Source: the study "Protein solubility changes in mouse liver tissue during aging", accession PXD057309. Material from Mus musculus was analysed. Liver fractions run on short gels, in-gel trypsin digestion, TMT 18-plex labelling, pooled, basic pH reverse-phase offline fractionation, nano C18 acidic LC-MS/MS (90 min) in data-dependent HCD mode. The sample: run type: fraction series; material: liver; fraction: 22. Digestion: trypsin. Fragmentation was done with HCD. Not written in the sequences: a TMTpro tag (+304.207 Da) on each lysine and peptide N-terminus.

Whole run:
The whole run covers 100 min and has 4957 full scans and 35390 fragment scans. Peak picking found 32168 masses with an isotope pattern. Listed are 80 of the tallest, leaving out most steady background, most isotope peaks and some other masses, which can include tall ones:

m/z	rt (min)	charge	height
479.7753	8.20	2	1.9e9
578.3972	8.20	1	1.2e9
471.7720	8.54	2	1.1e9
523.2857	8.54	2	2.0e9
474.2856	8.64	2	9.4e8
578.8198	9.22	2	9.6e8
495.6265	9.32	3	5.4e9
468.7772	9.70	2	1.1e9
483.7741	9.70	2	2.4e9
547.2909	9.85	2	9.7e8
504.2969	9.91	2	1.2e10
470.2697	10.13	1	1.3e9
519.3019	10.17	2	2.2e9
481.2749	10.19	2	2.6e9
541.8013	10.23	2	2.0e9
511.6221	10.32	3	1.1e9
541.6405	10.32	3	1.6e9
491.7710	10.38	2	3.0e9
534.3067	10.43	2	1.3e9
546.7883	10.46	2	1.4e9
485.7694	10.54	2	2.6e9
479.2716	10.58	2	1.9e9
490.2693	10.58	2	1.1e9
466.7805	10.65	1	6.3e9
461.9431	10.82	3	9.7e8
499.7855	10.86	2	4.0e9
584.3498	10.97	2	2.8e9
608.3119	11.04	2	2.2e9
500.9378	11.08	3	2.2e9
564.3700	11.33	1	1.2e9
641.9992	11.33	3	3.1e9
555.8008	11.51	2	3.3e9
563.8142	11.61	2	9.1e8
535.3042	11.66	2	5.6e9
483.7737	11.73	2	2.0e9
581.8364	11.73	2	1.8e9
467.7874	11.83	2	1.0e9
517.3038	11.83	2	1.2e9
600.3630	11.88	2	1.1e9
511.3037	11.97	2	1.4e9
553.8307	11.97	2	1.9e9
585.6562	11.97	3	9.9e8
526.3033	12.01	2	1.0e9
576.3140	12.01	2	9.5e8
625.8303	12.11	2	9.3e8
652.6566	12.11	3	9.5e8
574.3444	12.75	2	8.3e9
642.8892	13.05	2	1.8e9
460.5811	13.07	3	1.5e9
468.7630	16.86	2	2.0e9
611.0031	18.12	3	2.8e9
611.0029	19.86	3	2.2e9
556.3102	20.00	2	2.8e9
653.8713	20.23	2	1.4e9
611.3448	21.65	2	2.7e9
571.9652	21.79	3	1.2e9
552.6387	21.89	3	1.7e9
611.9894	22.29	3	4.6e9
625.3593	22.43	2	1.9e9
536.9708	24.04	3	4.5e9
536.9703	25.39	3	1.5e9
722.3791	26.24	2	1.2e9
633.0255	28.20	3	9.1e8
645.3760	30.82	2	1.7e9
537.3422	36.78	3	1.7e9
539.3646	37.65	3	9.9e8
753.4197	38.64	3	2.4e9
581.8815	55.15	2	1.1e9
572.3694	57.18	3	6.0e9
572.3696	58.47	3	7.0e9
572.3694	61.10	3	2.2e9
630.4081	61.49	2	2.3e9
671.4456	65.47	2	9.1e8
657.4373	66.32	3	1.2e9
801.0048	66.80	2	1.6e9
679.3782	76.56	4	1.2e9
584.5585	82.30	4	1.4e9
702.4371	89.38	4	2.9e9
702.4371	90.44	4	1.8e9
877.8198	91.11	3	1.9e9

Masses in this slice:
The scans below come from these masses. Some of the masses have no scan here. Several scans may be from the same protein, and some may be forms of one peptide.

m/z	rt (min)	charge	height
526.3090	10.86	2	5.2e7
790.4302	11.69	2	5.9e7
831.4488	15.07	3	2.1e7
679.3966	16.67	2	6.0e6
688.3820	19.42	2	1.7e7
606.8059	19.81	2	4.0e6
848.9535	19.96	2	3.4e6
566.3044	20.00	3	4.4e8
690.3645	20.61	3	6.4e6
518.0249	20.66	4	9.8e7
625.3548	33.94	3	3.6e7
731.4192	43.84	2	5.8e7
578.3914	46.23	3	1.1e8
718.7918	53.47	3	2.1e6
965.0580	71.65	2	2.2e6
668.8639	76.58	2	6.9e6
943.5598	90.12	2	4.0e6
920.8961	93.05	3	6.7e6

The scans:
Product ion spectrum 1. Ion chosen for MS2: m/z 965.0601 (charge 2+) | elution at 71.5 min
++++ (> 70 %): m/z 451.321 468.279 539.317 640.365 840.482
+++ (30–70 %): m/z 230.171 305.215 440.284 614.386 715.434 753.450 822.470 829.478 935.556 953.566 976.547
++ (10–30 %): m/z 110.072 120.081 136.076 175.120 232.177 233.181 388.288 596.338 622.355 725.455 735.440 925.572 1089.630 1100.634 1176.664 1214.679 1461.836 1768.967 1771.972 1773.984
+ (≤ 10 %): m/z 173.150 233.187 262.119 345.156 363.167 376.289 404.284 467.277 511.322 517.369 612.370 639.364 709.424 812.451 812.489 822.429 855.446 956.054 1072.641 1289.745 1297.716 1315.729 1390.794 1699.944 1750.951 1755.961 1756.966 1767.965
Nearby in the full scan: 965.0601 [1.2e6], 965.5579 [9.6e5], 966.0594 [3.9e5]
Top candidate: YATLSLFNTYK
Confidence: 0.99
From: Protein PRRC2C (Prrc2c, Q3TLH4)
Peak assignments: y1 at 451.321, y2 at 614.386, y3 at 715.434, y4 at 829.478, y5 at 976.547, y6 at 1089.630, y7 at 1176.664, y8 at 1289.745, y9 at 1390.794, y10 at 1461.836, b1 at 468.279, b2 at 539.317, b3 at 640.365, b4 at 753.450, b5 at 840.482, b6 at 953.566, b7 at 1100.634, b8 at 1214.679, b9 at 1315.729, y4-NH3 at 812.451, b3-H2O at 622.355, b4-H2O at 735.440, b5-H2O at 822.470, b6-H2O at 935.556, b9-H2O at 1297.716, a1 at 440.284, a2 at 511.322, a3 at 612.370, a4 at 725.455, a5 at 812.489, a6 at 925.572, a7 at 1072.641, prec-H2O^2 at 956.054, internal FN at 262.119, internal FNT-H2O at 345.156, internal FNT at 363.167, immonium F at 120.081, immonium Y at 136.076, tag ion at 305.215

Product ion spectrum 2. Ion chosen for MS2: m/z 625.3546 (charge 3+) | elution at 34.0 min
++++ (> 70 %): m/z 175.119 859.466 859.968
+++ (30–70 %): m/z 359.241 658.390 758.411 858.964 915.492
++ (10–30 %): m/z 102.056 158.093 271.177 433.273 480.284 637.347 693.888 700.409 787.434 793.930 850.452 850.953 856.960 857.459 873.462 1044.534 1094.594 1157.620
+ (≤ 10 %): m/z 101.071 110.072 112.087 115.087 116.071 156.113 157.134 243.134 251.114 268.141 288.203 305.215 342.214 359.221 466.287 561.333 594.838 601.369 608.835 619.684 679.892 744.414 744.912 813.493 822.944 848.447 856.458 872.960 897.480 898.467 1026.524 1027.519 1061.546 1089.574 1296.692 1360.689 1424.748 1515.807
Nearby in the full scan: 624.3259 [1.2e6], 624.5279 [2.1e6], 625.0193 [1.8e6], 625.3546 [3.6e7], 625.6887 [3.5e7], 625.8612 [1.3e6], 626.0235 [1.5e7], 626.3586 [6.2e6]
Top candidate: QQRLEQEGLEALR
Confidence: 0.99
From: Secernin-2 (Scrn2, Q8VCA8)
Peak assignments: y1 at 175.119, y2 at 288.203, y3 at 359.241, y5 at 601.369, y6 at 658.390, y7 at 787.434, y8 at 915.492, y9 at 1044.534, y10 at 1157.620, b1 at 433.273, b2 at 561.333, b3^2 at 359.221, b5^2 at 480.284, b7^2 at 608.835, b8^2 at 637.347, b9^2 at 693.888, b10 at 1515.807, b10^2 at 758.411, b11^2 at 793.930, y1-NH3 at 158.093, y2-NH3 at 271.177, y3-NH3 at 342.214, y8-H2O at 897.480, y8-NH3 at 898.467, y9-H2O at 1026.524, y11-NH3 at 1296.692, y12-NH3 at 1424.748, b3-NH3 at 700.409, b4-NH3 at 813.493, prec-NH3^3 at 619.684, internal LE at 243.134, immonium Q at 101.071, immonium E at 102.056, immonium R-NH3 at 112.087, tag ion at 305.215, y9-H2O 13C at 1027.519

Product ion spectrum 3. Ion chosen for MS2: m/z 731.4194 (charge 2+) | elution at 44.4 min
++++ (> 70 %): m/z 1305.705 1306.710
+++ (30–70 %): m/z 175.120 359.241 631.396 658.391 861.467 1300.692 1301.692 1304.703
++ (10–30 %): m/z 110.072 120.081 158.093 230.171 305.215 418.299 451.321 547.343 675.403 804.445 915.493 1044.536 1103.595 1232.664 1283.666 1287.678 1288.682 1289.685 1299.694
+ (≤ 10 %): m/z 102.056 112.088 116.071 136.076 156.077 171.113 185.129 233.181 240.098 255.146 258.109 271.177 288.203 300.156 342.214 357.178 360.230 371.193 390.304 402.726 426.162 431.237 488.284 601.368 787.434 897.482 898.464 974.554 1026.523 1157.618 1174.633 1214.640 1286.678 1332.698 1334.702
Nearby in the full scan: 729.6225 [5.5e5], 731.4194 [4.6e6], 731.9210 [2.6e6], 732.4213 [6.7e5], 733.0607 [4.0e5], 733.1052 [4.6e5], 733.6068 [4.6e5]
Relative to scan 2, this peptide measures about 412.22 Da lighter. Shared peaks include scan 2's y1, y2, y3, y5, y6, y7, y8 and y9. Shifted by that mass: scan 2's b10 to 1103.595 (b7 here).
Top candidate: LEQEGLEALR
Confidence: 0.99
From: Secernin-2 (Scrn2, Q8VCA8)
Peak assignments: y1 at 175.120, y2 at 288.203, y3 at 359.241, y4 at 488.284, y5 at 601.368, y6 at 658.391, y7 at 787.434, y8 at 915.493, y9 at 1044.536, b1 at 418.299, b2 at 547.343, b3 at 675.403, b4 at 804.445, b5 at 861.467, b6 at 974.554, b7 at 1103.595, b8 at 1174.633, y1-NH3 at 158.093, y2-NH3 at 271.177, y3-NH3 at 342.214, y8-H2O at 897.482, y8-NH3 at 898.464, y9-H2O at 1026.523, a1 at 390.304, internal EGL at 300.156, internal GLEA at 371.193, immonium E at 102.056, immonium R-NH3 at 112.088, tag ion at 305.215

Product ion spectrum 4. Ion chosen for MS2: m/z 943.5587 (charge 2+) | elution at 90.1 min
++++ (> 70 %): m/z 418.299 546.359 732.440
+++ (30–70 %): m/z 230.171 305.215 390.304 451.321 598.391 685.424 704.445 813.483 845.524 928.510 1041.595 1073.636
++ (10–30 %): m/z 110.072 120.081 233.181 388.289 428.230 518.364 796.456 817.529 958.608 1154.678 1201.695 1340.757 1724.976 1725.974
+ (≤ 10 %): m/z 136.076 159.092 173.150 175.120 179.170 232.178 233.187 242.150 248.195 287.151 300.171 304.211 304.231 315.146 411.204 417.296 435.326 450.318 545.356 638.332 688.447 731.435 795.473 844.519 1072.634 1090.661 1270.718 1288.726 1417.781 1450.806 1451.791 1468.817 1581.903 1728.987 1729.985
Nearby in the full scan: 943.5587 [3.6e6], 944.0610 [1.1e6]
Top candidate: LQWLLDQSFK
Confidence: 0.99
From: Endoplasmic reticulum aminopeptidase 1 (Erap1, Q9EQH2)
Peak assignments: y1 at 451.321, y2 at 598.391, y3 at 685.424, y4 at 813.483, y5 at 928.510, y6 at 1041.595, y7 at 1154.678, y8 at 1340.757, y9 at 1468.817, b1 at 418.299, b2 at 546.359, b3 at 732.440, b4 at 845.524, b5 at 958.608, b6 at 1073.636, b7 at 1201.695, b8 at 1288.726, y4-H2O at 795.473, y4-NH3 at 796.456, y9-H2O at 1450.806, y9-NH3 at 1451.791, b8-H2O at 1270.718, b9-H2O at 1417.781, a1 at 390.304, a2 at 518.364, a3 at 704.445, a4 at 817.529, internal QW-CO at 287.151, internal WL at 300.171, internal QW at 315.146, internal QWL at 428.230, immonium F at 120.081, immonium W at 159.092, tag ion at 305.215

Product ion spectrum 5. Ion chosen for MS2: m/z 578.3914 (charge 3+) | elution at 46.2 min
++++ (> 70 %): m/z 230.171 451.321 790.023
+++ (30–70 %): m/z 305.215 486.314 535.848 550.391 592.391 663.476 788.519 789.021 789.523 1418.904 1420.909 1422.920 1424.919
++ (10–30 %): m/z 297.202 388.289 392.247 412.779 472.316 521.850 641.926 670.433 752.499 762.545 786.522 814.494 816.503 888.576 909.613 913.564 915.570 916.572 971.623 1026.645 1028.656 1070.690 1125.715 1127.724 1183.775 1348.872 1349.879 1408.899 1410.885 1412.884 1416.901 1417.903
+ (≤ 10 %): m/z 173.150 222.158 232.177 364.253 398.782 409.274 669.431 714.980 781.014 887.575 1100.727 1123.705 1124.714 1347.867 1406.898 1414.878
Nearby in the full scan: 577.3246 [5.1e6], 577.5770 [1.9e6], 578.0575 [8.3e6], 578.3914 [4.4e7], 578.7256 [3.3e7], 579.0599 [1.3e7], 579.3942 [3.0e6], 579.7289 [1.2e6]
Top candidate: SKFVLVK
Confidence: 0.99
From: Endoplasmic reticulum resident protein 29 (Erp29, P57759)
Peak assignments: y1 at 451.321, y2 at 550.391, y3 at 663.476, y4 at 762.545, y5 at 909.613, b1 at 392.247, b2^2 at 412.779, b3 at 971.623, b3^2 at 486.314, b4 at 1070.690, b4^2 at 535.848, b5 at 1183.775, b5^2 at 592.391, b6^2 at 641.926, a1 at 364.253, tag ion at 305.215

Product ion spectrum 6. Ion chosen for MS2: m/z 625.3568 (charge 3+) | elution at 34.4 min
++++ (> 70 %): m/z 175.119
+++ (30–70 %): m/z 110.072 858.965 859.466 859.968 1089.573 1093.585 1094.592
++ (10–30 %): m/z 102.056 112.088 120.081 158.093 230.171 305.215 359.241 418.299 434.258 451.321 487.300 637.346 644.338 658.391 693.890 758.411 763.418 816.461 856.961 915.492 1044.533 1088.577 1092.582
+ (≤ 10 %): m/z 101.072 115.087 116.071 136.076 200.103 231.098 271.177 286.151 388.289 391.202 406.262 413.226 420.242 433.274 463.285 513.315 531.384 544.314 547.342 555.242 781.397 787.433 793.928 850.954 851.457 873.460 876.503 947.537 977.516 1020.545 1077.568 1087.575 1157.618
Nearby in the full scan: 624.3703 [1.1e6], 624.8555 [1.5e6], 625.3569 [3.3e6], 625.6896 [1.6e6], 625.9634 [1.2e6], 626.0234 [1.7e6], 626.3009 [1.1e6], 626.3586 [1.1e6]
Same precursor as scan 2 and at about the same time. Shared peaks include scan 2's b11^2, y1, y3, y6, y7, y8, y9 and y10.
Top candidate: QQRLEQEGLEALR
Confidence: 0.99
From: Secernin-2 (Scrn2, Q8VCA8)
Peak assignments: y1 at 175.119, y3 at 359.241, y6 at 658.391, y7 at 787.433, y8 at 915.492, y9 at 1044.533, y10 at 1157.618, b1 at 433.274, b6^2 at 544.314, b8^2 at 637.346, b9^2 at 693.890, b10^2 at 758.411, b11^2 at 793.928, y1-NH3 at 158.093, y2-NH3 at 271.177, immonium Q at 101.072, immonium E at 102.056, immonium R-NH3 at 112.088, tag ion at 305.215
Probable second peptide in the scan: ELSEIAQR, charge 2, m/z 625.36; its peaks: y4 at 487.300, b2 at 547.342, b4 at 763.418, y7 at 816.461, b5 at 876.503, b6 at 947.537

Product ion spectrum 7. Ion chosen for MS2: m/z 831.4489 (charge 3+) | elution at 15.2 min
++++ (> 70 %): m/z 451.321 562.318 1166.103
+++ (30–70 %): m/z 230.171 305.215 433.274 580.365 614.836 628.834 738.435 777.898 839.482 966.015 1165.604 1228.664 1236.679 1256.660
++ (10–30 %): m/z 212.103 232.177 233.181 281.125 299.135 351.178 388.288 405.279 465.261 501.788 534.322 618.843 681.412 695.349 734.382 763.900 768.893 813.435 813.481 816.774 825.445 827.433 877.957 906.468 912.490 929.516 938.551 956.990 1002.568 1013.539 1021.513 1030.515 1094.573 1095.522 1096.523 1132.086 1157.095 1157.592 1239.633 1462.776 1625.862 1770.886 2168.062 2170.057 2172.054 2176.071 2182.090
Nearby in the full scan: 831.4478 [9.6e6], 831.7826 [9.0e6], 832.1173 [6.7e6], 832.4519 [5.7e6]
Top candidate: QEPNRTPEPGGSVTGTEK
Confidence: 0.99
From: Protein FAM210B, mitochondrial (Fam210b, Q9D8B6)
Peak assignments: y1 at 451.321, y2 at 580.365, y3 at 681.412, y4 at 738.435, y5 at 839.482, y6 at 938.551, y10 at 1236.679, y10^2 at 618.843, y12 at 1462.776, y16^2 at 966.015, b1 at 433.274, b2 at 562.318, b5 at 929.516, b5^2 at 465.261, b8 at 1256.660, b8^2 at 628.834, b11^2 at 734.382, b12^2 at 777.898, b13^2 at 827.433, b14^2 at 877.957, b15^2 at 906.468, b16^2 at 956.990, b17^2 at 1021.513, b5-NH3 at 912.490, b6-NH3 at 1013.539, b8-NH3 at 1239.633, b12-H2O^2 at 768.893, a1 at 405.279, a2 at 534.322, a8 at 1228.664, prec-H2O^3 at 825.445, internal PN at 212.103, internal PGGS at 299.135, internal PNRTPE at 695.349, tag ion at 305.215

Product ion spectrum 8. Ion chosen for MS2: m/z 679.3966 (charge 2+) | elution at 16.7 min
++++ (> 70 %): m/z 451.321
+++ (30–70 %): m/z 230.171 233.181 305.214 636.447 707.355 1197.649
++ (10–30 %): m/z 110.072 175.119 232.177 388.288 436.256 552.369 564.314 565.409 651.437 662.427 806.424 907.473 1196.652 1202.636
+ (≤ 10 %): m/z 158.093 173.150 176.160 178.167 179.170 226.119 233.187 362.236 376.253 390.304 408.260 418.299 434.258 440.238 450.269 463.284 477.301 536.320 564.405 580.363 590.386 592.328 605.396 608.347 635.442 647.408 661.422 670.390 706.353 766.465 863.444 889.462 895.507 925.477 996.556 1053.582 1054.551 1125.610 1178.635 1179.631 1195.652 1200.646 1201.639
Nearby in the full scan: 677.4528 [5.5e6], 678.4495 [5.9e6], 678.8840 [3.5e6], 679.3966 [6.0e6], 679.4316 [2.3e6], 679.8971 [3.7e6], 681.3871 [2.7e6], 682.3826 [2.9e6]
Top candidate: GTEDVTK
Confidence: 0.99
From: Solute carrier family 2, facilitated glucose transporter member 2 (Slc2a2, P14246)
Peak assignments: y1 at 451.321, y2 at 552.369, y3 at 651.437, y4 at 766.465, y5 at 895.507, y6 at 996.556, b1 at 362.236, b2 at 463.284, b3 at 592.328, b4 at 707.355, b5 at 806.424, b6 at 907.473, b6-H2O at 889.462, prec-H2O^2 at 670.390, tag ion at 305.214

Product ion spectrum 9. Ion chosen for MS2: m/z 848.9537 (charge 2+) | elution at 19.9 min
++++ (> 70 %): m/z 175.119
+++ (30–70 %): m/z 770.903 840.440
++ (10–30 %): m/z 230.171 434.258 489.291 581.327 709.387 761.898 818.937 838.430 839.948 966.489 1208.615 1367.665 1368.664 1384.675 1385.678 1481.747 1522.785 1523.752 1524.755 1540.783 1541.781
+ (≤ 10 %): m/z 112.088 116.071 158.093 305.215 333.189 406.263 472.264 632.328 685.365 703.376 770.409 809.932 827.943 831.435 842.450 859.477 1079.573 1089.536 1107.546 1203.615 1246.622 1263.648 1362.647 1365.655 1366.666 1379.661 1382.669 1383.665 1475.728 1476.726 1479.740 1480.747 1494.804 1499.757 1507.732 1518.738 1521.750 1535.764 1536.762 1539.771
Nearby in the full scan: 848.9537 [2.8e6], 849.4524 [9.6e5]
Top candidate: EFQEQLESARR
Confidence: 0.99
From: Methylcrotonoyl-CoA carboxylase subunit alpha, mitochondrial (Mccc1, Q99MR8)
Peak assignments: y1 at 175.119, y4 at 489.291, y7 at 859.477, y10 at 1263.648, y10^2 at 632.328, b1 at 434.258, b2 at 581.327, b3 at 709.387, b4 at 838.430, b5 at 966.489, b6 at 1079.573, b7 at 1208.615, b10 at 1522.785, b10^2 at 761.898, y1-NH3 at 158.093, y4-NH3 at 472.264, y7-NH3 at 842.450, y10-NH3 at 1246.622, a1 at 406.263, prec-H2O^2 at 839.948, prec-NH3^2 at 840.440, immonium R-NH3 at 112.088, tag ion at 305.215

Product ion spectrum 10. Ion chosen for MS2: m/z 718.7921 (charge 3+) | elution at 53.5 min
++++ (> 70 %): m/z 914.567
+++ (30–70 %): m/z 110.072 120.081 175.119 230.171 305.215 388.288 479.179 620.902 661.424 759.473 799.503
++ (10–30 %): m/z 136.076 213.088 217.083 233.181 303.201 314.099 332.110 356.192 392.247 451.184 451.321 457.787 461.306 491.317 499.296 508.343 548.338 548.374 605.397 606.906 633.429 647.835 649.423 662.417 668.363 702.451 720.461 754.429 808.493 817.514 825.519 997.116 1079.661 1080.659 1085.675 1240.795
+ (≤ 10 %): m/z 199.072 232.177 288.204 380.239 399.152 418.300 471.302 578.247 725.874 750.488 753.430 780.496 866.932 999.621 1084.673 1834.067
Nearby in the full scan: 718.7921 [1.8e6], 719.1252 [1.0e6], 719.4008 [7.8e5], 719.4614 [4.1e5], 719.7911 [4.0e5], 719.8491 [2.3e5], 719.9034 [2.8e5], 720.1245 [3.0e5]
Top candidate: SVGLFKPPATKP
Confidence: 0.99
From: Protein FAM210B, mitochondrial (Fam210b, Q9D8B6)
Peak assignments: y2 at 548.374, y3 at 649.423, y4 at 720.461, y5 at 817.514, y6 at 914.567, y6^2 at 457.787, b1 at 392.247, b2 at 491.317, b3 at 548.338, b4 at 661.424, b5 at 808.493, b6 at 1240.795, b6^2 at 620.902, y4-H2O at 702.451, y5-H2O at 799.503, a4 at 633.429, a5 at 780.496, internal ATK at 605.397, internal GLFK at 750.488, immonium F at 120.081, tag ion at 305.215

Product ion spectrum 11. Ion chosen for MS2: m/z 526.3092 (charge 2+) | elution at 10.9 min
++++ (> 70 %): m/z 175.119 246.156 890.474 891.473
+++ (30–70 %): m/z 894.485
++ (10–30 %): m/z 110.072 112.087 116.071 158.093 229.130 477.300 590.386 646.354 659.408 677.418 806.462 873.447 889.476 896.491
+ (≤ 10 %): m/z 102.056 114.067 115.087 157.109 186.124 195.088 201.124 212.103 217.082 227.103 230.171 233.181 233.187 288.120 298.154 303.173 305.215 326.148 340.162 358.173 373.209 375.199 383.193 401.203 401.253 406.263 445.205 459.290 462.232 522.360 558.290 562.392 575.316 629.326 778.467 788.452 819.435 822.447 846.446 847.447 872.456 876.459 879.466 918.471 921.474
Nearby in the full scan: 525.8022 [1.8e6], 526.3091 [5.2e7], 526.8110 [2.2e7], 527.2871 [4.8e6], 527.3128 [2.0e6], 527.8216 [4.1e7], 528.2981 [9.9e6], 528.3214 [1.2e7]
Top candidate: TALSEAR
Confidence: 0.99
From: Endoplasmic reticulum metallopeptidase 1 (Ermp1, Q3UVK0)
Peak assignments: y1 at 175.119, y2 at 246.156, y3 at 375.199, y4 at 462.232, y5 at 575.316, y6 at 646.354, b1 at 406.263, b2 at 477.300, b3 at 590.386, b4 at 677.418, b5 at 806.462, y1-H2O at 157.109, y1-NH3 at 158.093, y2-NH3 at 229.130, y3-NH3 at 358.173, y4-NH3 at 445.205, y5-NH3 at 558.290, y6-NH3 at 629.326, b2-H2O at 459.290, b4-H2O at 659.408, b5-H2O at 788.452, a3 at 562.392, a5 at 778.467, internal LS at 201.124, internal SE at 217.082, internal SEA at 288.120, internal ALSE at 401.203, immonium E at 102.056, immonium R-NH3 at 112.087, tag ion at 305.215

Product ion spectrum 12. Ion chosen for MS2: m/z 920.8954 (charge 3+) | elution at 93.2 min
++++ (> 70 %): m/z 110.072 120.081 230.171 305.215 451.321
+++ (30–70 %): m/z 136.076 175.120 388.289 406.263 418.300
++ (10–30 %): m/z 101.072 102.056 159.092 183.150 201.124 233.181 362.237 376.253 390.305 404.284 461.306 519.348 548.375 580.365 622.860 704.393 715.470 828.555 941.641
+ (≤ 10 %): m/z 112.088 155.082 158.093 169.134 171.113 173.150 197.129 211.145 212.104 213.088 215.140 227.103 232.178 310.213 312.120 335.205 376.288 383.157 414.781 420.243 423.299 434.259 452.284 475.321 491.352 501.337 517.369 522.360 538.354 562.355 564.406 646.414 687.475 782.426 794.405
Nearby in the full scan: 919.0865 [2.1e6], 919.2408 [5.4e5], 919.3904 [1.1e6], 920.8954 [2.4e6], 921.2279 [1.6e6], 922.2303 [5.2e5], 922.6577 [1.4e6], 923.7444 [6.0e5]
Top candidate: TLPVLLLYSIKESDEK
Confidence: 0.99
From: Dual E2 ubiquitin-conjugating enzyme/E3 ubiquitin-protein ligase BIRC6 (Birc6, O88738)
Peak assignments: y1 at 451.321, y2 at 580.365, y4 at 782.426, b1 at 406.263, b2 at 519.348, b4 at 715.470, b5 at 828.555, b6 at 941.641, y2-H2O at 562.355, b2-H2O at 501.337, a2 at 491.352, a4 at 687.475, internal LPV at 310.213, internal LPVL at 423.299, immonium E at 102.056, immonium Y at 136.076, tag ion at 305.215

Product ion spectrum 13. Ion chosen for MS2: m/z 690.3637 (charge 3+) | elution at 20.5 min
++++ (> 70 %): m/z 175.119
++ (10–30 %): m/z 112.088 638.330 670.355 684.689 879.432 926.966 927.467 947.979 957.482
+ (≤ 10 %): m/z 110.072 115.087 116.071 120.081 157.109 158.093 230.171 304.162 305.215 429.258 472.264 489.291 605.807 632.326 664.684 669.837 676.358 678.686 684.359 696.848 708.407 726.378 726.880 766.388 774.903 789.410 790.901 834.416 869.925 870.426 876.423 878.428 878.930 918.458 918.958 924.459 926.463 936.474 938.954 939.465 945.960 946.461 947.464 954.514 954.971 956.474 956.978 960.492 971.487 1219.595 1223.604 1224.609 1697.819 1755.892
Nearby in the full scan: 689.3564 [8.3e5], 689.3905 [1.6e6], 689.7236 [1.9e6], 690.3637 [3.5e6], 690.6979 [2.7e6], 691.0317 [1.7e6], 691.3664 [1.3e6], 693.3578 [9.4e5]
Compared with scan 9, this peptide measures about 372.18 Da heavier. The peaks in common include that scan's y1, y4 and y10^2. Moved by the same mass, divided by the ion's charge: scan 9's b10^2 to 947.979 (b13^2 here).
Top candidate: SEREFQEQLESARR
Confidence: 0.99
From: Methylcrotonoyl-CoA carboxylase subunit alpha, mitochondrial (Mccc1, Q99MR8)
Peak assignments: y1 at 175.119, y4 at 489.291, y10^2 at 632.326, y11^2 at 696.848, y12^2 at 774.903, b7^2 at 605.807, b8^2 at 669.837, b9^2 at 726.378, b10^2 at 790.901, b11^2 at 834.416, b13^2 at 947.979, y1-H2O at 157.109, y1-NH3 at 158.093, y4-NH3 at 472.264, y8-NH3 at 971.487, y12-NH3^2 at 766.388, b4-NH3 at 789.410, b5-NH3 at 936.474, b13-NH3^2 at 939.465, prec-H2O^3 at 684.359, prec-NH3^3 at 684.689, immonium R-NH3 at 112.088, immonium F at 120.081, tag ion at 305.215, b9^2 13C at 726.880

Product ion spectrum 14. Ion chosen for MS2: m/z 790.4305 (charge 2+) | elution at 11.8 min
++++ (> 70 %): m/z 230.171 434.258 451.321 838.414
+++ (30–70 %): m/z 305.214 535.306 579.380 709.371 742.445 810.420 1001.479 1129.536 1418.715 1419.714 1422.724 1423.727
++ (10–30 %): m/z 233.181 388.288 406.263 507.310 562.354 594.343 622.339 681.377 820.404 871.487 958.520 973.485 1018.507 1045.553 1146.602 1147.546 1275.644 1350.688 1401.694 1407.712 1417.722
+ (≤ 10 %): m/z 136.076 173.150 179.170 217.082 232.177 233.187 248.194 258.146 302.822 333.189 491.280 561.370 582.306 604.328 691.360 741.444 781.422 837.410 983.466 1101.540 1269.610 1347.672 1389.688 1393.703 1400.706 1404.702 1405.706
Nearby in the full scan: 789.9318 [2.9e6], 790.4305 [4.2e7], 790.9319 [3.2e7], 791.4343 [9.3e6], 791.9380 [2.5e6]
Top candidate: ETSSEYQK
Confidence: 0.99
From: Histamine N-methyltransferase (Hnmt, Q91VF2)
Peak assignments: y1 at 451.321, y2 at 579.380, y3 at 742.445, y4 at 871.487, y5 at 958.520, y6 at 1045.553, y7 at 1146.602, b1 at 434.258, b2 at 535.306, b3 at 622.339, b4 at 709.371, b5 at 838.414, b6 at 1001.479, b7 at 1129.536, y2-H2O at 561.370, y2-NH3 at 562.354, b3-H2O at 604.328, b4-H2O at 691.360, b5-H2O at 820.404, b6-H2O at 983.466, a1 at 406.263, a2 at 507.310, a3 at 594.343, a4 at 681.377, a5 at 810.420, a6 at 973.485, a7 at 1101.540, prec-H2O^2 at 781.422, internal SE at 217.082, immonium Y at 136.076, tag ion at 305.214

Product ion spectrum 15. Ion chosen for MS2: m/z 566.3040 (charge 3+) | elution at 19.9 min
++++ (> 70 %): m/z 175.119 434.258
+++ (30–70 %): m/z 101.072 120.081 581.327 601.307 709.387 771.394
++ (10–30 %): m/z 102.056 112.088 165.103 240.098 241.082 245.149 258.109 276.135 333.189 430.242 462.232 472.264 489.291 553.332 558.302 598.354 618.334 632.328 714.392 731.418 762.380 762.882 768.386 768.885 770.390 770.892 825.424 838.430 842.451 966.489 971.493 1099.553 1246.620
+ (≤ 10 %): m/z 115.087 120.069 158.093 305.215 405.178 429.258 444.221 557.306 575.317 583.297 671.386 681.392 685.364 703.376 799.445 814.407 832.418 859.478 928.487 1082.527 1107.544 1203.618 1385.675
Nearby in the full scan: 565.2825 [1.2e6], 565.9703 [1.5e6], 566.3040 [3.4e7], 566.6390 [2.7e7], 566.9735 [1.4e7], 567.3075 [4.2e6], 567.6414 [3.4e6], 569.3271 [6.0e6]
The same neutral mass as scan 9, at another charge and at about the same time. Recurring here: that scan's b2, b3, b4, b5, y1, y4, y7 and y10^2.
Top candidate: EFQEQLESARR
Confidence: 0.99
From: Methylcrotonoyl-CoA carboxylase subunit alpha, mitochondrial (Mccc1, Q99MR8)
Peak assignments: y1 at 175.119, y4 at 489.291, y4^2 at 245.149, y5 at 618.334, y6 at 731.418, y7 at 859.478, y7^2 at 430.242, y10^2 at 632.328, b1 at 434.258, b2 at 581.327, b3 at 709.387, b4 at 838.430, b5 at 966.489, y1-NH3 at 158.093, y4-NH3 at 472.264, y5-NH3 at 601.307, y6-NH3 at 714.392, y7-NH3 at 842.451, y8-NH3 at 971.493, y9-NH3 at 1099.553, y10-NH3 at 1246.620, a2 at 553.332, a3 at 681.392, internal QE-H2O at 240.098, internal QE at 258.109, internal FQ at 276.135, internal FQE at 405.178, internal ESAR at 444.221, immonium Q at 101.072, immonium E at 102.056, immonium R-NH3 at 112.088, immonium F at 120.081, tag ion at 305.215

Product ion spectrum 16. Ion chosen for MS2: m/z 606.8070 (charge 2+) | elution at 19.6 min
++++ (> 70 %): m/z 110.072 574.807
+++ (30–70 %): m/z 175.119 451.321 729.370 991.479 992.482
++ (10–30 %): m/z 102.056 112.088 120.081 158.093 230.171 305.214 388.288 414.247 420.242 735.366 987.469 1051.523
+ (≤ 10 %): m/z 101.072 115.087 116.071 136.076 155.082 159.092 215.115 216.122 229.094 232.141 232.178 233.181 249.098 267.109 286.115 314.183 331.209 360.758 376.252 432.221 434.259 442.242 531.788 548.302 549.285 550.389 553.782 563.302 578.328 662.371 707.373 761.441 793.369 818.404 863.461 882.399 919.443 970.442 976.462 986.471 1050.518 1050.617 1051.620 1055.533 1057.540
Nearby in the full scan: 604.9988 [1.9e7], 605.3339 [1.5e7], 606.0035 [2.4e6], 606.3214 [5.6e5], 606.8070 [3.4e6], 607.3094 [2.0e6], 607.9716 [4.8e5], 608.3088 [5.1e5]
Top candidate: DWEM[Oxidation]VGR
Confidence: 0.98
From: N-acetylgalactosamine-6-sulfatase (Galns, Q571E4)
Peak assignments: y1 at 175.119, y2 at 232.141, y3 at 331.209, y6 at 793.369, b1 at 420.242, b3 at 735.366, b4 at 882.399, y1-NH3 at 158.093, y2-NH3 at 215.115, y3-NH3 at 314.183, y4-CH4SO at 414.247, y6-CH4SO at 729.370, b4-CH4SO at 818.404, a2 at 578.328, a3 at 707.373, prec-CH4SO^2 at 574.807, immonium E at 102.056, immonium R-NH3 at 112.088, immonium W at 159.092, tag ion at 305.214

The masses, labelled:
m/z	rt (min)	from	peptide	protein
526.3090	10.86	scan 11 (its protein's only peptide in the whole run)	TALSEAR	Ermp1 (rests on one peptide)
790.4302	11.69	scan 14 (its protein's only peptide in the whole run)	ETSSEYQK	Hnmt (rests on one peptide)
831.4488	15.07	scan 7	QEPNRTPEPGGSVTGTEK	Fam210b
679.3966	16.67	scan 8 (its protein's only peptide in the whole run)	GTEDVTK	Slc2a2 (rests on one peptide)
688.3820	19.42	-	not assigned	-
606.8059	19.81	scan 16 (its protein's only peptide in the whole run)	DWEM[Oxidation]VGR	Galns (rests on one peptide)
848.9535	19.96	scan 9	EFQEQLESARR	Mccc1
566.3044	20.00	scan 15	EFQEQLESARR	Mccc1
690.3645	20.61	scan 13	SEREFQEQLESARR	Mccc1
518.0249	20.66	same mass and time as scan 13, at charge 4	SEREFQEQLESARR	Mccc1
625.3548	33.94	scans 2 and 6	QQRLEQEGLEALR	Scrn2
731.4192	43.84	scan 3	LEQEGLEALR	Scrn2
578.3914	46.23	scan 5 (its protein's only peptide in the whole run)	SKFVLVK	Erp29 (rests on one peptide)
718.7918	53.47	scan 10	SVGLFKPPATKP	Fam210b
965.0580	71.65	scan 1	YATLSLFNTYK	Prrc2c
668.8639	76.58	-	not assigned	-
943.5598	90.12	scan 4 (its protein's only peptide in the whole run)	LQWLLDQSFK	Erap1 (rests on one peptide)
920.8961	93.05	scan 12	TLPVLLLYSIKESDEK	Birc6

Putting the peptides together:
- Scans 2, 3 and 6: 2 peptides of Secernin-2 (Scrn2, Q8VCA8). These scans cover residues 383-395 of its 425 residues.
- Scans 7 and 10: 2 peptides of Protein FAM210B, mitochondrial (Fam210b, Q9D8B6). These scans cover residues 62-79 and 179-190 of its 190 residues.
- Scans 9, 13 and 15: 2 peptides of Methylcrotonoyl-CoA carboxylase subunit alpha, mitochondrial (Mccc1, Q99MR8). These scans cover residues 216-229 of its 717 residues.